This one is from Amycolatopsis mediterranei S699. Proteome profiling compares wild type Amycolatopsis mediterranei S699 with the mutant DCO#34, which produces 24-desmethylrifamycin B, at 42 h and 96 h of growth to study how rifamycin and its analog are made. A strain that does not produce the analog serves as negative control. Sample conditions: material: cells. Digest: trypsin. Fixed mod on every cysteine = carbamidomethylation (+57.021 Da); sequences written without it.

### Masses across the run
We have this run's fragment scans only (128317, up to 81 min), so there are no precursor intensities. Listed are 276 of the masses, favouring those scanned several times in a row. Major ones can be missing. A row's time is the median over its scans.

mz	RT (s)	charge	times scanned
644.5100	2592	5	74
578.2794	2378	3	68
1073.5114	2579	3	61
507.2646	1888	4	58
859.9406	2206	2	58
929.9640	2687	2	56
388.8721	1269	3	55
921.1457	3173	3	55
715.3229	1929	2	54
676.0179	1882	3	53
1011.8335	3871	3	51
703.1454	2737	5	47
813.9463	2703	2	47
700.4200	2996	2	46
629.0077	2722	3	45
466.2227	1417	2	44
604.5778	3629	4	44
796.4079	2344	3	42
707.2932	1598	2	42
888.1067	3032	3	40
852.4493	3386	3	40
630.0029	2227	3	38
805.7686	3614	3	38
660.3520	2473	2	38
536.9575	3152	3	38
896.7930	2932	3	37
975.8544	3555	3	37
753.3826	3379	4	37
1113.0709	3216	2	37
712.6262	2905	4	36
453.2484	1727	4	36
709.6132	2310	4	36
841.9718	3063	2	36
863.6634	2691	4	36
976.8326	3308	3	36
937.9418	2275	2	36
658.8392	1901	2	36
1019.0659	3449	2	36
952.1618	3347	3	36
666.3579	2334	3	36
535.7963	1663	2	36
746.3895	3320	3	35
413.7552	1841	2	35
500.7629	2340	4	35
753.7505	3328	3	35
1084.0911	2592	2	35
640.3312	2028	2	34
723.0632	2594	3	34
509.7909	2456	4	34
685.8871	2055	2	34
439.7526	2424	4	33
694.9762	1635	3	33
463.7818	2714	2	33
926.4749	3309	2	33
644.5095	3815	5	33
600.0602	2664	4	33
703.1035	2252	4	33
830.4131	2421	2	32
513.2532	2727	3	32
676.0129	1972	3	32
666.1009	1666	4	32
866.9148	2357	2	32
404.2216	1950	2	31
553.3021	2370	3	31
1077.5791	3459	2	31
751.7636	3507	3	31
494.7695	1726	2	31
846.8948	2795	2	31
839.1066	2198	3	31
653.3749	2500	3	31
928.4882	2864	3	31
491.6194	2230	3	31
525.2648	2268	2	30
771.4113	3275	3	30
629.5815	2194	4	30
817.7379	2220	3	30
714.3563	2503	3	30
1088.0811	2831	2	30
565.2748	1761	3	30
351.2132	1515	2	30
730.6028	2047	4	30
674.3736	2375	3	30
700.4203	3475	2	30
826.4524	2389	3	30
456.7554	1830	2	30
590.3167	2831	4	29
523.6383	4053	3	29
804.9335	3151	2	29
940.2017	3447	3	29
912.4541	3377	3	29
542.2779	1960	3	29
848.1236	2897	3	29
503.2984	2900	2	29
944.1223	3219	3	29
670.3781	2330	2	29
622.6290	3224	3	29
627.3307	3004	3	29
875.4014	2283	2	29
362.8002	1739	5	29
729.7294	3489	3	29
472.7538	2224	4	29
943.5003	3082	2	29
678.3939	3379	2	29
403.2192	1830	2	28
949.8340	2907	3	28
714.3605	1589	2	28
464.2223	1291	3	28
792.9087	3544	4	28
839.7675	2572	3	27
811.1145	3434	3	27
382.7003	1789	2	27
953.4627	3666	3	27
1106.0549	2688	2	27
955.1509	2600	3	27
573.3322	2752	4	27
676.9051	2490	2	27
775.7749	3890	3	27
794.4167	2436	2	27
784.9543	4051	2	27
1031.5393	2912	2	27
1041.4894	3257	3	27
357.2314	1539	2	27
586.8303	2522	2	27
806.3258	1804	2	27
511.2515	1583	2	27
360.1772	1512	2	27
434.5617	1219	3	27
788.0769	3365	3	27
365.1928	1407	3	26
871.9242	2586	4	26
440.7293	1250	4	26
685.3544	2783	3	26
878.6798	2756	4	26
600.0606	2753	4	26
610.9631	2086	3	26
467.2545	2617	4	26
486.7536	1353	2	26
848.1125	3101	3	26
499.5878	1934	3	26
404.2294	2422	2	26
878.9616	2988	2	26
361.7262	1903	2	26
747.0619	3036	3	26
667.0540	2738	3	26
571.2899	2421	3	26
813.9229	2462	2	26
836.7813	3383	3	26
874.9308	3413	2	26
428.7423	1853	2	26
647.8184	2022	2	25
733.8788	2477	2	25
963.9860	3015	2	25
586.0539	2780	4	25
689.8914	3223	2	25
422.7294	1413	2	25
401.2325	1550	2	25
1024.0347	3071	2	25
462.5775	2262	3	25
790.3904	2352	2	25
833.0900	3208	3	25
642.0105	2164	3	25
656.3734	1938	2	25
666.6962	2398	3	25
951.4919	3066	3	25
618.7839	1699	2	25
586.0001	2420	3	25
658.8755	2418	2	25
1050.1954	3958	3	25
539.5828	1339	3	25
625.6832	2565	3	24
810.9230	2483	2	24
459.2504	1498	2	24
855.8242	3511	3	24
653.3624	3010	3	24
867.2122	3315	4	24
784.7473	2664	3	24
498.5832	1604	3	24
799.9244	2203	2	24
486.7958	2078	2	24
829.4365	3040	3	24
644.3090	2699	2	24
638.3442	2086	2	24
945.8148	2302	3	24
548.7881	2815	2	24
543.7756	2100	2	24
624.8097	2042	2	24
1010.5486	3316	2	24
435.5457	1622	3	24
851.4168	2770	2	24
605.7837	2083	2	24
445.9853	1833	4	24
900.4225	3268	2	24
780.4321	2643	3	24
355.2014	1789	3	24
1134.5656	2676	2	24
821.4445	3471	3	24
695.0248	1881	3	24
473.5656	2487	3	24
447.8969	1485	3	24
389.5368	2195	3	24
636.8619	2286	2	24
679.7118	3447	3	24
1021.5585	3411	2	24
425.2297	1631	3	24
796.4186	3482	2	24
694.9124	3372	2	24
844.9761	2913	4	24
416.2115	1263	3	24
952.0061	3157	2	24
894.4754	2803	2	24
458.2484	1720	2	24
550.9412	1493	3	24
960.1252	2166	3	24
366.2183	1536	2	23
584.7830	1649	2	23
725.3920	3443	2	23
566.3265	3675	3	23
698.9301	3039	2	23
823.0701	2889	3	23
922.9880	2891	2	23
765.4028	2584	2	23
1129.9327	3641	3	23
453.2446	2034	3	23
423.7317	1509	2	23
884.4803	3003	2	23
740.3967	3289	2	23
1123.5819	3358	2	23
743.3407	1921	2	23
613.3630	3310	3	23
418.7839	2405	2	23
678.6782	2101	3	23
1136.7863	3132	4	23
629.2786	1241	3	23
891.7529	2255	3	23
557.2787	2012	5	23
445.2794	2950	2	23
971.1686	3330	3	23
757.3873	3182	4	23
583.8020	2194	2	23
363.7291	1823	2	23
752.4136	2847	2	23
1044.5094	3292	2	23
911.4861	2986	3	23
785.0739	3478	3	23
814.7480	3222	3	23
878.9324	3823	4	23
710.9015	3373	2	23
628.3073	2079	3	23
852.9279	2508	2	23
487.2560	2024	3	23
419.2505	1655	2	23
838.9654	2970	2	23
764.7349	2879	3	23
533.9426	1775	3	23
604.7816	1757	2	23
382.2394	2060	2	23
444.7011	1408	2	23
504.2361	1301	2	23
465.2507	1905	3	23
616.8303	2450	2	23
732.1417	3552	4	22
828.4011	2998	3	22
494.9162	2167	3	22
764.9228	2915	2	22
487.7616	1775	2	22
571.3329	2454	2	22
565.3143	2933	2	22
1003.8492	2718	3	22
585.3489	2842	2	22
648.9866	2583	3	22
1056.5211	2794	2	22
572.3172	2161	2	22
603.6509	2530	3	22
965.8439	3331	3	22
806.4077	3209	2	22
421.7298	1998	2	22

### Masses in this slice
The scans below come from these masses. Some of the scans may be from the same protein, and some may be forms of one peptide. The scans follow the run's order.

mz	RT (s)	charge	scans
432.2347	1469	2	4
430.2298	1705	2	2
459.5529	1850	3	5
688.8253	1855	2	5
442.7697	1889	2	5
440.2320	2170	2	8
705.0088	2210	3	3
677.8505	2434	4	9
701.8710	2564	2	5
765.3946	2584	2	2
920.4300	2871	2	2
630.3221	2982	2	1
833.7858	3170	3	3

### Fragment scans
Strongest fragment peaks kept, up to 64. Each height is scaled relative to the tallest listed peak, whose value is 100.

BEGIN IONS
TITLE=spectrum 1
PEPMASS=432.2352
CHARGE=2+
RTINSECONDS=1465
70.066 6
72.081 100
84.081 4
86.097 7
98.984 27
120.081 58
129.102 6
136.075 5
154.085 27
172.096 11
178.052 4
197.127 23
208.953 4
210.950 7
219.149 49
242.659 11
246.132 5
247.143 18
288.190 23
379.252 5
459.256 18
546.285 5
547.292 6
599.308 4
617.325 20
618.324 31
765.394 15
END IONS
Possible peptides:
  VFASPSQK	90%
From: Protein translocase subunit SecA (secA, A0A9R0NSB5)
Labelled peaks:
imm. V 72.081
imm. F 120.081
a2+ 219.149
y6+ 617.325
y4+ 459.256
b2+ 247.143
y1-H2O+ 129.102
imm. P 70.066
y5+ 546.285
y6-H2O+ 599.308
imm. K-NH3 84.081

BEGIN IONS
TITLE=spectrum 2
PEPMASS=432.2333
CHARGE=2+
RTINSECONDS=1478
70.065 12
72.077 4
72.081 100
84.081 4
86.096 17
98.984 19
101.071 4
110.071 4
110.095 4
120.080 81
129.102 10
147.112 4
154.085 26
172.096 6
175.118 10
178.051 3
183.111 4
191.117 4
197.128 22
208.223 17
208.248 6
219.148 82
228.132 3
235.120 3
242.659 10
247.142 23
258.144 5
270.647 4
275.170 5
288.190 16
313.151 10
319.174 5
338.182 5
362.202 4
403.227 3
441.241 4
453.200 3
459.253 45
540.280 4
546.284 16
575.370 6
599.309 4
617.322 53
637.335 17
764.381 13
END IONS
Same precursor as scan 1 and at about the same time. Recurring here: that scan's b2+, y4+, y5+ and y6+.
Possible peptides:
  VFASPSQK	99%
From: Protein translocase subunit SecA (secA, A0A9R0NSB5)
Labelled peaks:
imm. V 72.081
a2+ 219.148
imm. F 120.080
y6+ 617.322
y4+ 459.253
b2+ 247.142
y5+ 546.284
imm. P 70.065
internal PSQ 313.151
y1-H2O+ 129.102
y2-NH3+ 258.144
y2+ 275.170
y4-H2O+ 441.241
y6-H2O+ 599.309
y3+ 362.202
y1+ 147.112
imm. K-NH3 84.081
imm. Q 101.071

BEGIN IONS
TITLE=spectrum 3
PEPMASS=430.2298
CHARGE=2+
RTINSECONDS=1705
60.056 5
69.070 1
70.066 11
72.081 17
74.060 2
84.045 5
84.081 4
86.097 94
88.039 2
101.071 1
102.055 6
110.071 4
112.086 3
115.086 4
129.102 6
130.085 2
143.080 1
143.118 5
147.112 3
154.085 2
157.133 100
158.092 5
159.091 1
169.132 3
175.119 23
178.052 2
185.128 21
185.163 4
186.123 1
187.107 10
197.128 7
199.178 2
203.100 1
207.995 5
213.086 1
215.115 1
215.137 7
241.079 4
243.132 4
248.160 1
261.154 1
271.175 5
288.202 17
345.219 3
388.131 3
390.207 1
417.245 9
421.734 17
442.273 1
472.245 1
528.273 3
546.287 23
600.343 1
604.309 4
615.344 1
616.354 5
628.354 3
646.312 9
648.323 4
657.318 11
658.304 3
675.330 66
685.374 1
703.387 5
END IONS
Possible peptides:
  AIEEEIR	98%
From: Protein translocase subunit SecA (secA, A0A9R0NSB5)
Labelled peaks:
a2+ 157.133
imm. L/I 86.097
y5+ 675.330
y1+ 175.119
y4+ 546.287
b2+ 185.128
y2+ 288.202
y5-H2O+ 657.318
y3+ 417.245
internal IE-CO 215.137
imm. E 102.055
y1-NH3+ 158.092
imm. E-H2O 84.045
y2-NH3+ 271.175
internal IE 243.132
y5-NH3+ 658.304
imm. R-NH3 112.086
y4-H2O+ 528.273
internal EEE 388.131

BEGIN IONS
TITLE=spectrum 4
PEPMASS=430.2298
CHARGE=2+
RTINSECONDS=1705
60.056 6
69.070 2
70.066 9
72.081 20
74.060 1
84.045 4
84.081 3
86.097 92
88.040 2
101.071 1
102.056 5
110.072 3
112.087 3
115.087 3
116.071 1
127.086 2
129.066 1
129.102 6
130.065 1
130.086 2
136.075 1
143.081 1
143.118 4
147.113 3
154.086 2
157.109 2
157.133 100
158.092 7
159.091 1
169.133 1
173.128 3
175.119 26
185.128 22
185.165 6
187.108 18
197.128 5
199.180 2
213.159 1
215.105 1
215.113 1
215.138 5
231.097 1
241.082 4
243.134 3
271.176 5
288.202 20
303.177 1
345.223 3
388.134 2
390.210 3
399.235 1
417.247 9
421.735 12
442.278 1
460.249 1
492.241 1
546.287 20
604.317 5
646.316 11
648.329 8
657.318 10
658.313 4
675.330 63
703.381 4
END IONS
The same precursor as scan 3 and at about the same time. Shared peaks include that scan's b2+, y1+, y2+, y3+, y4+ and y5+.
Possible peptides:
  AIEEEIR	99%
From: Protein translocase subunit SecA (secA, A0A9R0NSB5)
Labelled peaks:
a2+ 157.133
imm. L/I 86.097
y5+ 675.330
y1+ 175.119
b2+ 185.128
y4+ 546.287
y2+ 288.202
y5-H2O+ 657.318
y3+ 417.247
y1-NH3+ 158.092
internal IE-CO 215.138
imm. E 102.056
y2-NH3+ 271.176
imm. E-H2O 84.045
imm. R-NH3 112.087
internal IE 243.134
y1-H2O+ 157.109
internal EEE 388.134
y3-H2O+ 399.235

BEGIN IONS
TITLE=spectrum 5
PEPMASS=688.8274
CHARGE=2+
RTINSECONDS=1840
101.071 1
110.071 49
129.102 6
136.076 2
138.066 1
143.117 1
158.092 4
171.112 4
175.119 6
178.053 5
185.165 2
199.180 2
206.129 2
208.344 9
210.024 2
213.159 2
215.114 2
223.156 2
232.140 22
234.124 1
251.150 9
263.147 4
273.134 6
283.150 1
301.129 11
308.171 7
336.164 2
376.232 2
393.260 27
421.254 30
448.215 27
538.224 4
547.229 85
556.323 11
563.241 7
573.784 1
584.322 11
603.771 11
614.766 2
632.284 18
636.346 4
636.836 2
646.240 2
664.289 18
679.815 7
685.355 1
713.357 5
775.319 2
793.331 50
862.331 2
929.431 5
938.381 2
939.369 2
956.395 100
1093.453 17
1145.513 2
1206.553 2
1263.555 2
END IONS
Possible peptides:
  LGLHYETDSEGR	99%
From: Protein translocase subunit SecA (secA, A0A9R0NSB5)
Labelled peaks:
y8+ 956.395
y9++ 547.229
y7+ 793.331
imm. H 110.071
b4+ 421.254
a4+ 393.260
y4+ 448.215
y2+ 232.140
y11++ 632.284
y6+ 664.289
y9+ 1093.453
internal HY 301.129
a5+ 556.323
y10++ 603.771
b5+ 584.322
internal LH 251.150
precursor-H2O++ 679.815
internal GLH 308.171
y5+ 563.241
internal HY-CO 273.134
y1+ 175.119
b8+ 929.431
b6+ 713.357
y9-H2O++ 538.224
y1-NH3+ 158.092
b2+ 171.112
y7-H2O+ 775.319
y2-NH3+ 215.114
imm. Y 136.076
b10+ 1145.513
y8-H2O+ 938.381
internal LH-CO 223.156
y8-NH3+ 939.369
y11+ 1263.555
a2+ 143.117

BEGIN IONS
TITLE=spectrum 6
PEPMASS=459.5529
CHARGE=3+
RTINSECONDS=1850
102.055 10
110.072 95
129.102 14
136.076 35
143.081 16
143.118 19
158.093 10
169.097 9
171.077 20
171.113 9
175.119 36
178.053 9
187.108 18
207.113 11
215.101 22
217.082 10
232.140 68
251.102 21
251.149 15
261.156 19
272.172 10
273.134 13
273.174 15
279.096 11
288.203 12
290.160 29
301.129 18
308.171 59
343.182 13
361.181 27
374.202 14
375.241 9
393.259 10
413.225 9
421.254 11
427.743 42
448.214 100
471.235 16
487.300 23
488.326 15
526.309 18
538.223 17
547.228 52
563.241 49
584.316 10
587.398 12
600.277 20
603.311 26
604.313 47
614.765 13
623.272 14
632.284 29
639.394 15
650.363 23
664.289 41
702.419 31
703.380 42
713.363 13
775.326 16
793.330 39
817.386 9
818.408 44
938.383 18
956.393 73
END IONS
The same neutral mass as scan 5, at another charge and at about the same time. Recurring here: scan 5's y2+, y4+, y5+, y6+, y7+, y8+, y9++ and y11++.
Possible peptides:
  LGLHYETDSEGR	99%
From: Protein translocase subunit SecA (secA, A0A9R0NSB5)
Labelled peaks:
y4+ 448.214
imm. H 110.072
y8+ 956.393
y2+ 232.140
internal GLH 308.171
y9++ 547.228
y5+ 563.241
y6+ 664.289
y7+ 793.330
y1+ 175.119
imm. Y 136.076
y11++ 632.284
y3+ 361.181
a2+ 143.118
y8-H2O+ 938.383
internal HY 301.129
y9-H2O++ 538.223
internal GLHY 471.235
y7-H2O+ 775.326
internal LH 251.149
y11-H2O++ 623.272
b6+ 713.363
internal HY-CO 273.134
b4+ 421.254
y1-NH3+ 158.093
internal TD 217.082
b5+ 584.316
a4+ 393.259
imm. E 102.055
b2+ 171.113

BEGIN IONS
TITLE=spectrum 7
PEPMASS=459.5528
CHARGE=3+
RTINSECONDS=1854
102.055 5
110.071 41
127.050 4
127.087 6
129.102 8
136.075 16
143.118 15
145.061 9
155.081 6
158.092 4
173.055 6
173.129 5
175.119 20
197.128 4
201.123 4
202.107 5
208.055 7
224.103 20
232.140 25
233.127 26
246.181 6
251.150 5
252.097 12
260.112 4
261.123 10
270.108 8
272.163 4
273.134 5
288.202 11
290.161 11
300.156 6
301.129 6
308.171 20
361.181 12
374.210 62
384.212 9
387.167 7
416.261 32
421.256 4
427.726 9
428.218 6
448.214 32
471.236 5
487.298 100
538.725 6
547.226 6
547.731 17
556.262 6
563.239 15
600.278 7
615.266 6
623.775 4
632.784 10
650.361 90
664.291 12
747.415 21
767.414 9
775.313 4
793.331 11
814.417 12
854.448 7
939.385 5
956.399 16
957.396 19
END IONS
Same precursor as scan 6 and at about the same time. The peaks in common include that scan's y2+, y3+, y4+, y5+, y6+, y7+, y8+ and y9++.
Possible peptides:
  LGLHYETDSEGR	99%
From: Protein translocase subunit SecA (secA, A0A9R0NSB5)
Labelled peaks:
imm. H 110.071
y4+ 448.214
y2+ 232.140
y1+ 175.119
internal GLH 308.171
imm. Y 136.075
y8+ 956.399
y5+ 563.239
a2+ 143.118
b7+ 814.417
y3+ 361.181
y6+ 664.291
y7+ 793.331
y9++ 547.226
y9-NH3++ 538.725
imm. E 102.055
internal GLHY 471.236
y1-NH3+ 158.092
b4+ 421.256
y7-H2O+ 775.313
y11-NH3++ 623.775
Looks chimeric with: DGPYAQLR, charge 2, m/z 460.23; its peaks: b2+ 173.055, b3+ 270.108, y2+ 288.202, y3+ 416.261, y4+ 487.298, y5+ 650.361, y6+ 747.415

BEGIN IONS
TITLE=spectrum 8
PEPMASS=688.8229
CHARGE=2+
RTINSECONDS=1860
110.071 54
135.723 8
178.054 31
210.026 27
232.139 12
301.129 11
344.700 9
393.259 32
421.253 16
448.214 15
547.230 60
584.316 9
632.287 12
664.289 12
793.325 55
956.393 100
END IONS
The same neutral mass as scan 7, at another charge and at about the same time. The peaks in common include that scan's b4+, y2+, y4+, y6+, y7+, y8+ and y9++.
Possible peptides:
  LGLHYETDSEGR	99%
From: Protein translocase subunit SecA (secA, A0A9R0NSB5)
Labelled peaks:
y8+ 956.393
y9++ 547.230
y7+ 793.325
imm. H 110.071
a4+ 393.259
b4+ 421.253
y4+ 448.214
y2+ 232.139
y11++ 632.287
y6+ 664.289
internal HY 301.129
b5+ 584.316

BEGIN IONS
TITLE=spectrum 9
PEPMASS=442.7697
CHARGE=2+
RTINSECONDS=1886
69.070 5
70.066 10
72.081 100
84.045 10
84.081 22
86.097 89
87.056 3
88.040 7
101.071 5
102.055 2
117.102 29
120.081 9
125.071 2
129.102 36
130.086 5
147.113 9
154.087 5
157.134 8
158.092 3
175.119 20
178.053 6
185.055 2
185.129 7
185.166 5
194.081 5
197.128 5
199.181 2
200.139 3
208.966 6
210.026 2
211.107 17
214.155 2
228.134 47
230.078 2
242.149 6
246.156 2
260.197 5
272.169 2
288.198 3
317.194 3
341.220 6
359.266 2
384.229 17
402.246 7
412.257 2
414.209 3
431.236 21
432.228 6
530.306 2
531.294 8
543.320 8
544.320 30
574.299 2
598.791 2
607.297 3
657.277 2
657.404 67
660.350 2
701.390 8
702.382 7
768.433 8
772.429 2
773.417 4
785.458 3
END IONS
Possible peptides:
  VQLINAAR	99%
From: Protein translocase subunit SecA (secA, A0A9R0NSB5)
Labelled peaks:
imm. V 72.081
imm. L/I 86.097
y6+ 657.404
b2+ 228.134
y5+ 544.320
y4+ 431.236
y1+ 175.119
b2-NH3+ 211.107
imm. Q-NH3 84.045
y7-NH3+ 768.433
b3+ 341.220
internal QL 242.149
imm. Q 101.071
y3+ 317.194
a2+ 200.139
y4-NH3+ 414.209
y1-NH3+ 158.092
imm. N 87.056
y7+ 785.458
y2+ 246.156
internal LINA 412.257
internal QL-CO 214.155

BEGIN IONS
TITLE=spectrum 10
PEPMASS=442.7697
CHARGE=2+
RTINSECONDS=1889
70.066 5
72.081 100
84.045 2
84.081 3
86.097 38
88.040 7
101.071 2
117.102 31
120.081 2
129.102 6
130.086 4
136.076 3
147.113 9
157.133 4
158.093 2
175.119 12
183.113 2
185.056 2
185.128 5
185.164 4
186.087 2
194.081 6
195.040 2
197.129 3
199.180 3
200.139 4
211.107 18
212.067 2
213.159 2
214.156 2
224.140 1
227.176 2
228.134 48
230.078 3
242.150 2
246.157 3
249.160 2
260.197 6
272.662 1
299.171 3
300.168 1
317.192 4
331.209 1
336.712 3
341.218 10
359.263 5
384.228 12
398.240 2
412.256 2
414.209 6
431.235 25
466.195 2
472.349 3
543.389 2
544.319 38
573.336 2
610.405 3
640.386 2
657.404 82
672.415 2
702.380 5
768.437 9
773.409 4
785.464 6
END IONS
Same precursor as scan 9 and at about the same time. The peaks in common include that scan's b3+, y1+, y2+, y3+, y4+, y5+, y6+ and y7+.
Possible peptides:
  VQLINAAR	99%
From: Protein translocase subunit SecA (secA, A0A9R0NSB5)
Labelled peaks:
imm. V 72.081
y6+ 657.404
b2+ 228.134
imm. L/I 86.097
y5+ 544.319
y4+ 431.235
b2-NH3+ 211.107
y1+ 175.119
b3+ 341.218
y7-NH3+ 768.437
y7+ 785.464
y4-NH3+ 414.209
y3+ 317.192
a2+ 200.139
y2+ 246.157
internal LI-CO 199.180
internal INA 299.171
internal QL-CO 214.156
internal QL 242.150
imm. Q-NH3 84.045
y1-NH3+ 158.093
internal LI 227.176
imm. Q 101.071
internal NA 186.087
internal LINA 412.256
y5++ 272.662
y3-NH3+ 300.168

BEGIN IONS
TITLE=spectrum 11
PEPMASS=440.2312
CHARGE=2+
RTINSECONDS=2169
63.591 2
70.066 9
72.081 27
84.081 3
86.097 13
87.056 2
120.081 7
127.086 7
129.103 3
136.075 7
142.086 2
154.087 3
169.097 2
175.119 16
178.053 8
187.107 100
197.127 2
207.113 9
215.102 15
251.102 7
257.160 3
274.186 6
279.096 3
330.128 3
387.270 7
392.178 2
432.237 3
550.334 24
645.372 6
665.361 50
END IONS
Possible peptides:
  DVDYLVR	99%
From: Protein translocase subunit SecA (secA, A0A9R0NSB5)
Labelled peaks:
a2+ 187.107
y5+ 665.361
imm. V 72.081
y4+ 550.334
y1+ 175.119
b2+ 215.102
imm. L/I 86.097
imm. Y 136.075
y3+ 387.270
internal DY-CO 251.102
y2+ 274.186
internal DY 279.096
b3+ 330.128
y2-NH3+ 257.160
internal DYL 392.178

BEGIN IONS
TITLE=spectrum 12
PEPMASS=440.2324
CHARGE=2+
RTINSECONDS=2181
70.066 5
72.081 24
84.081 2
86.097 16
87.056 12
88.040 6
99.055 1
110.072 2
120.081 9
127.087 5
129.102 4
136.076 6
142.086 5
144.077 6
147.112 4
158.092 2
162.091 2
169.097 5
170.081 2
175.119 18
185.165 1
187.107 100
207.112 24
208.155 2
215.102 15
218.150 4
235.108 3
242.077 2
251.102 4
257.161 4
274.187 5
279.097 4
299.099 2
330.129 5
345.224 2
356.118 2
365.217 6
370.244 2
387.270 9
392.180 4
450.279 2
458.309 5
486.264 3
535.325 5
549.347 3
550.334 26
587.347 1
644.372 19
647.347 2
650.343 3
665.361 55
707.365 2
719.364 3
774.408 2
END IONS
The same precursor as scan 11 and at about the same time. The peaks in common include scan 11's b2+, b3+, y1+, y2+, y3+, y4+ and y5+.
Possible peptides:
  DVDYLVR	99%
From: Protein translocase subunit SecA (secA, A0A9R0NSB5)
Labelled peaks:
a2+ 187.107
y5+ 665.361
y4+ 550.334
imm. V 72.081
y1+ 175.119
imm. L/I 86.097
b2+ 215.102
y3+ 387.270
imm. Y 136.076
a1+ 88.040
y2+ 274.187
b3+ 330.129
internal DY-CO 251.102
internal DYL 392.180
internal DY 279.097
y2-NH3+ 257.161
y5-H2O+ 647.347
y3-NH3+ 370.244
y1-NH3+ 158.092

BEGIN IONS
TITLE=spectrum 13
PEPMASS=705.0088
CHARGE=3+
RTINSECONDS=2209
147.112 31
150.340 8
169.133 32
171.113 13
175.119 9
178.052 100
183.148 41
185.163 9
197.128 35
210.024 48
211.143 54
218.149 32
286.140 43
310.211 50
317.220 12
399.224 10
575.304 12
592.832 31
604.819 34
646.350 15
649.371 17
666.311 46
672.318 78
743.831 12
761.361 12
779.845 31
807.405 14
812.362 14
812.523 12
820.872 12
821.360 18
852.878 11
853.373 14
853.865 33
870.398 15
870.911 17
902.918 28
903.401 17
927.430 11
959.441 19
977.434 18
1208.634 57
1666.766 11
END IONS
Possible peptides:
  VPLVM[Oxidation]AGSIDHTDADEEVAK	99%
From: Protein translocase subunit SecA (secA, A0A9R0NSB5)
Labelled peaks:
y6-H2O+ 672.318
b3+ 310.211
b2+ 197.128
y2+ 218.149
a2+ 169.133
y1+ 147.112
y9-H2O+ 959.441
y9+ 977.434
y16++ isotope 853.373
y5+ 575.304
y3+ 317.220
y7+ 761.361
y14++ 743.831
y16-CH4SO++ 820.872
y16++ 852.878

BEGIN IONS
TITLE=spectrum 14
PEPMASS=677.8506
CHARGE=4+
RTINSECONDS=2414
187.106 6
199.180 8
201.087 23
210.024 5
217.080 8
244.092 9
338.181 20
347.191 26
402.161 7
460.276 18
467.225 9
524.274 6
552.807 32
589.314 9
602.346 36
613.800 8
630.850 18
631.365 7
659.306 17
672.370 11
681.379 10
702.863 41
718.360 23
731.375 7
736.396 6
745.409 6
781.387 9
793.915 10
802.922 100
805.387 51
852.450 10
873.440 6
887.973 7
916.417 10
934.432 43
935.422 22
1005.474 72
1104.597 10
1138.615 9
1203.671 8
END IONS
Possible peptides:
  TVHETGRPILVGTQDVAESEELAEK	99%
From: Protein translocase subunit SecA (secA, A0A9R0NSB5)
Labelled peaks:
b15++ 802.922
y9+ 1005.474
y7+ 805.387
y8+ 934.432
b11++ 602.346
b10++ 552.807
y3+ 347.191
internal AE 201.087
y6+ 718.360
b3+ 338.181
y4+ 460.276
b12++ 630.850
b13-H2O++ 672.370
b16++ 852.450
y8-H2O+ 916.417
b15-H2O++ 793.915
b10+ 1104.597
b13++ 681.379
internal QD 244.092
b4+ 467.225
b7+ 781.387
y5+ 589.314
b11+ 1203.671
internal ES 217.080
internal GTQD 402.161
b17++ 887.973
b14-H2O++ 736.396
b14++ 745.409

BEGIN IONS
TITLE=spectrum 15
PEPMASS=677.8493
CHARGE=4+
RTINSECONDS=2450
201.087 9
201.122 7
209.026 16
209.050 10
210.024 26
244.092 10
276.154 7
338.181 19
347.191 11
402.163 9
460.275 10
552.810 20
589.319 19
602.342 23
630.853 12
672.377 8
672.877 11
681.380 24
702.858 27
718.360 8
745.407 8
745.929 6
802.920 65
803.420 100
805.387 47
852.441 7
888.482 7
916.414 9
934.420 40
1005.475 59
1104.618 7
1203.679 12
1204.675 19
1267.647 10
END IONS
The same precursor as scan 14. The peaks in common include that scan's b14++, b15++, y3+, y4+, y5+, y6+, y7+ and y9+.
Possible peptides:
  TVHETGRPILVGTQDVAESEELAEK	99%
From: Protein translocase subunit SecA (secA, A0A9R0NSB5)
Labelled peaks:
b15++ isotope 803.420
b15++ 802.920
y9+ 1005.475
y7+ 805.387
b13++ 681.380
b11++ 602.342
b10++ 552.810
b3+ 338.181
y5+ 589.319
b11+ 1203.679
b12++ 630.853
y3+ 347.191
b13-H2O++ isotope 672.877
y4+ 460.275
internal QD 244.092
y8-H2O+ 916.414
internal GTQD 402.163
internal AE 201.087
b13-H2O++ 672.377
b14++ 745.407
y6+ 718.360
b10+ 1104.618
b2+ 201.122
y2+ 276.154

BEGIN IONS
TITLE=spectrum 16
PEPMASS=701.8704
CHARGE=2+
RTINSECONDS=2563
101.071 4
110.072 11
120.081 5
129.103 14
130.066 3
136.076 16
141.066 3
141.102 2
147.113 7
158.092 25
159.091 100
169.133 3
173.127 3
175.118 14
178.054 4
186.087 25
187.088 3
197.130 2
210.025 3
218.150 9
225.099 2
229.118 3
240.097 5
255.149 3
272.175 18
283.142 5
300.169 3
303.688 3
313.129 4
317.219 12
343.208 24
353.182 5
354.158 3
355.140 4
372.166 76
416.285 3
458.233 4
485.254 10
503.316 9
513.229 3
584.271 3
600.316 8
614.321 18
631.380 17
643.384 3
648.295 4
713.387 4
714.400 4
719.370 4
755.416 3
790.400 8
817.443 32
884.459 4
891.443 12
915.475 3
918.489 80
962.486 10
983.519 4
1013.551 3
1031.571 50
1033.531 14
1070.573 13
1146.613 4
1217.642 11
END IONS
Possible peptides:
  NAWLTDAGASVVAK	99%
From: Protein translocase subunit SecA (secA, A0A9R0NSB5)
Labelled peaks:
imm. W 159.091
y10+ 918.489
b3+ 372.166
y11+ 1031.571
y9+ 817.443
a2+ 158.092
b2+ 186.087
internal WL-CO 272.175
y7+ 631.380
y1-H2O+ 129.103
y3+ 317.219
y12+ 1217.642
b4+ 485.254
y2+ 218.150
y5+ 503.316
y12-H2O++ 600.316
y1+ 147.113
b3-NH3+ 355.140
internal WL 300.169
y4+ 416.285
y11-H2O+ 1013.551
b3-H2O+ 354.158
Looks chimeric with: EQIAATASISAADR, charge 2, m/z 702.36; its peaks: y1+ 175.118, y7+ 719.370, y8+ 790.400, y10+ 962.486, y11+ 1033.531, y12+ 1146.613

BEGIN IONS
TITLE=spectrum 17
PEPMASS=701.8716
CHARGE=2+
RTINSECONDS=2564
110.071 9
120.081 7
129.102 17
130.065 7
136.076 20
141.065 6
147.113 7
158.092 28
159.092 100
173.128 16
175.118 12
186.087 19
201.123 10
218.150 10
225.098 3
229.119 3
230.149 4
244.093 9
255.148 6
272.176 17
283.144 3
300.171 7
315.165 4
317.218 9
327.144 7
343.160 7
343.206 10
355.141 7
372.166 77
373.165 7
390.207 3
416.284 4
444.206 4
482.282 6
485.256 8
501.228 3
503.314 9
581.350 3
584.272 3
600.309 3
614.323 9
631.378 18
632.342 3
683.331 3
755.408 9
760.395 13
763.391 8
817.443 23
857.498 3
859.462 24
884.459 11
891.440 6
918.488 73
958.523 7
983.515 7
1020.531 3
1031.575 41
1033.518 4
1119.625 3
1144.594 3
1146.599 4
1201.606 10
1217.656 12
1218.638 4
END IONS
Same precursor as scan 16 and at about the same time. The peaks in common include scan 16's y3+, y4+, y5+, y7+, y9+, y10+, y11+ and y12+.
Possible peptides:
  NAWLTDAGASVVAK	99%
From: Protein translocase subunit SecA (secA, A0A9R0NSB5)
Labelled peaks:
imm. W 159.092
b3+ 372.166
y10+ 918.488
y11+ 1031.575
a2+ 158.092
y9+ 817.443
b2+ 186.087
y7+ 631.378
internal WL-CO 272.176
y1-H2O+ 129.102
y12+ 1217.656
y2-NH3+ 201.123
y2+ 218.150
y5+ 503.314
y3+ 317.218
internal DAG 244.093
b4+ 485.256
y1+ 147.113
b3-NH3+ 355.141
internal WL 300.171
internal GASV 315.165
y4+ 416.284

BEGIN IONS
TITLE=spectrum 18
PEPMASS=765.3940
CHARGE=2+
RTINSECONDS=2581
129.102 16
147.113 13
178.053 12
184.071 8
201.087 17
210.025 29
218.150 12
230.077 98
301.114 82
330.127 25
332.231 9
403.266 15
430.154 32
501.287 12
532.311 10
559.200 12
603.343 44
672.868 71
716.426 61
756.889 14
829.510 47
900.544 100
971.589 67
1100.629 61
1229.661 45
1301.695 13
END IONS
Possible peptides:
  NDAEEAAIIAEAGKK	99%
From: Protein translocase subunit SecA (secA, A0A9R0NSB5)
Labelled peaks:
y9+ 900.544
b2+ 230.077
b3+ 301.114
y10+ 971.589
y7+ 716.426
y11+ 1100.629
y8+ 829.510
y12+ 1229.661
y6+ 603.343
b4+ 430.154
internal AEE 330.127
internal AE 201.087
y1-H2O+ 129.102
y4+ 403.266
precursor-NH3++ 756.889
y1+ 147.113
b5+ 559.200
y5+ 532.311
y3+ 332.231

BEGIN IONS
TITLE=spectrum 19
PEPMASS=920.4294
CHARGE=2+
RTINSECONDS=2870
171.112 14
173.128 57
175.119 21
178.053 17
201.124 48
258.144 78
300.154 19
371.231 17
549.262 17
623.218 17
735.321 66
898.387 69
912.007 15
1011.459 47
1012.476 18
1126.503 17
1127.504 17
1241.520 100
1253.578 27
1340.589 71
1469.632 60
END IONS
Possible peptides:
  SLGLEVDDLYGETASDR	90%
From: Protein translocase subunit SecA (secA, A0A9R0NSB5)
Labelled peaks:
y11+ 1241.520
b3+ 258.144
y12+ 1340.589
y8+ 898.387
y7+ 735.321
y13+ 1469.632
a2+ 173.128
b2+ 201.124
y9+ 1011.459
y1+ 175.119
internal GLE 300.154
y5+ 549.262
b4+ 371.231
y10+ isotope 1127.504
y10+ 1126.503
internal LG 171.112

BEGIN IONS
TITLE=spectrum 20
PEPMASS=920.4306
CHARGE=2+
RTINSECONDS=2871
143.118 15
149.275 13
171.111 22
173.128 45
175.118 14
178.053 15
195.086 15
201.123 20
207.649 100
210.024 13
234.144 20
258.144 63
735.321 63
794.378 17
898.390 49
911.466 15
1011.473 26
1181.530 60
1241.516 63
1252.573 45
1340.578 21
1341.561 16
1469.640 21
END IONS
The same precursor as scan 19 and at about the same time. Shared peaks include that scan's b3+, y1+, y7+, y8+, y9+, y11+, y12+ and y13+.
Possible peptides:
  SLGLEVDDLYGETASDR	99%
From: Protein translocase subunit SecA (secA, A0A9R0NSB5)
Labelled peaks:
y11+ 1241.516
b3+ 258.144
y7+ 735.321
y8+ 898.390
a2+ 173.128
y9+ 1011.473
internal LG 171.111
y13+ 1469.640
y12+ 1340.578
b2+ 201.123
internal LG-CO 143.118
y1+ 175.118

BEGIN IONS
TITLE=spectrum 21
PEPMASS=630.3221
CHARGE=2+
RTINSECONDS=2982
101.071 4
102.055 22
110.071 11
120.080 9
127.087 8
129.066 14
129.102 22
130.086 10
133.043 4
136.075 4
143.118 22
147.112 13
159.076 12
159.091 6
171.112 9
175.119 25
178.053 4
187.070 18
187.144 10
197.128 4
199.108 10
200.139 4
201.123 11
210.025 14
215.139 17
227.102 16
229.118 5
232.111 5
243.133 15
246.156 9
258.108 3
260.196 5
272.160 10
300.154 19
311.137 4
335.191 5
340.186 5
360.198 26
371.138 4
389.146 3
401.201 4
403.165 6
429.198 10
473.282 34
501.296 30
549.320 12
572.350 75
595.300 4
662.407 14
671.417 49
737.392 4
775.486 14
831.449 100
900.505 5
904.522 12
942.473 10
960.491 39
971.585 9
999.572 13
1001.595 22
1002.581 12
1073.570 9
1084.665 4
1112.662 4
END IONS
Possible peptides:
  ADLECVVLNAR	99%
From: Protein translocase subunit SecA (secA, A0A9R0NSB5)
Labelled peaks:
y7+ 831.449
y5+ 572.350
y6+ 671.417
y8+ 960.491
y4+ 473.282
y3+ 360.198
y1+ 175.119
imm. E 102.055
b3+ 300.154
b2+ 187.070
internal LE-CO 215.139
internal LE 243.133
a2+ 159.076
internal DL-CO 201.123
a3+ 272.160
y8-H2O+ 942.473
b4+ 429.198
y9+ 1073.570
y2+ 246.156
internal LEC 403.165
internal DL 229.118
a4+ 401.201
imm. C(cam) 133.043
internal ECV-H2O 371.138
internal ECV 389.146

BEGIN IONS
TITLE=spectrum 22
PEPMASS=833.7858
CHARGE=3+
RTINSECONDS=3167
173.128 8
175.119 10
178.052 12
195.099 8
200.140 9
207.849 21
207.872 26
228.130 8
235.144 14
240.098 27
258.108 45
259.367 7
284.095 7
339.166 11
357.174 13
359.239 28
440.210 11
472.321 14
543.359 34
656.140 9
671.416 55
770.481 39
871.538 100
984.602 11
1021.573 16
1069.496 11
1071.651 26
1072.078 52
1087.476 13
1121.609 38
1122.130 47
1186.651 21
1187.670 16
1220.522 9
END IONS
Possible peptides:
  EQVTATDRGEILDSITVQALLAR	99%
From: Protein translocase subunit SecA (secA, A0A9R0NSB5)
Labelled peaks:
y8+ 871.538
y6+ 671.416
y20++ 1072.078
b2+ 258.108
y7+ 770.481
y21++ 1121.609
y5+ 543.359
y3+ 359.239
b2-H2O+ 240.098
y10+ 1071.651
y11+ 1186.651
y19++ 1021.573
y4+ 472.321
b3+ 357.174
b10+ 1087.476
b10-H2O+ 1069.496
b3-H2O+ 339.166
y9+ 984.602
b4-H2O+ 440.210
y1+ 175.119

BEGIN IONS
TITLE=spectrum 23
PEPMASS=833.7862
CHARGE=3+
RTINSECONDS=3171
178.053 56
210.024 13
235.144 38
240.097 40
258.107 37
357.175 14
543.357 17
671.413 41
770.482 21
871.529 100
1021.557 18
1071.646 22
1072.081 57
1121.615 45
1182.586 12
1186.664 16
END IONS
Same precursor as scan 22 and at about the same time. The peaks in common include scan 22's y6+, y7+, y8+, y10+, y11+, y19++, y20++ and y21++.
Possible peptides:
  EQVTATDRGEILDSITVQALLAR	90%
From: Protein translocase subunit SecA (secA, A0A9R0NSB5)
Labelled peaks:
y8+ 871.529
y20++ 1072.081
y21++ 1121.615
y6+ 671.413
b2-H2O+ 240.097
b2+ 258.107
y10+ 1071.646
y7+ 770.482
y19++ 1021.557
y5+ 543.357
y11+ 1186.664
b3+ 357.175

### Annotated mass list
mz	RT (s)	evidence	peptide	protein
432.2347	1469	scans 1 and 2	VFASPSQK	secA
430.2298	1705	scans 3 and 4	AIEEEIR	secA
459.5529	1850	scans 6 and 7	LGLHYETDSEGR	secA
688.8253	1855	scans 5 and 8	LGLHYETDSEGR	secA
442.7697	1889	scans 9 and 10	VQLINAAR	secA
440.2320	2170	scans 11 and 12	DVDYLVR	secA
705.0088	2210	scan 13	VPLVM[Oxidation]AGSIDHTDADEEVAK	secA
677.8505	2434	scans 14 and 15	TVHETGRPILVGTQDVAESEELAEK	secA
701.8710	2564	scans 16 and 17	NAWLTDAGASVVAK	secA
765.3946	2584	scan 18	NDAEEAAIIAEAGKK	secA
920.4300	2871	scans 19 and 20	SLGLEVDDLYGETASDR	secA
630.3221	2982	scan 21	ADLECVVLNAR	secA
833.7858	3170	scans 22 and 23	EQVTATDRGEILDSITVQALLAR	secA

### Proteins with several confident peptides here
- Scans 1, 2, 3, 4, 5, 6, 7, 8, 9, 10, 11, 12, 13, 14, 15, 16, 17, 18, 19, 20, 21, 22 and 23: 12 peptides of Protein translocase subunit SecA (secA, A0A9R0NSB5). These scans cover residues 227-246, 253-295, 312-318, 322-329, 350-372, 416-423, 426-457 and 461-486 of its 779 residues.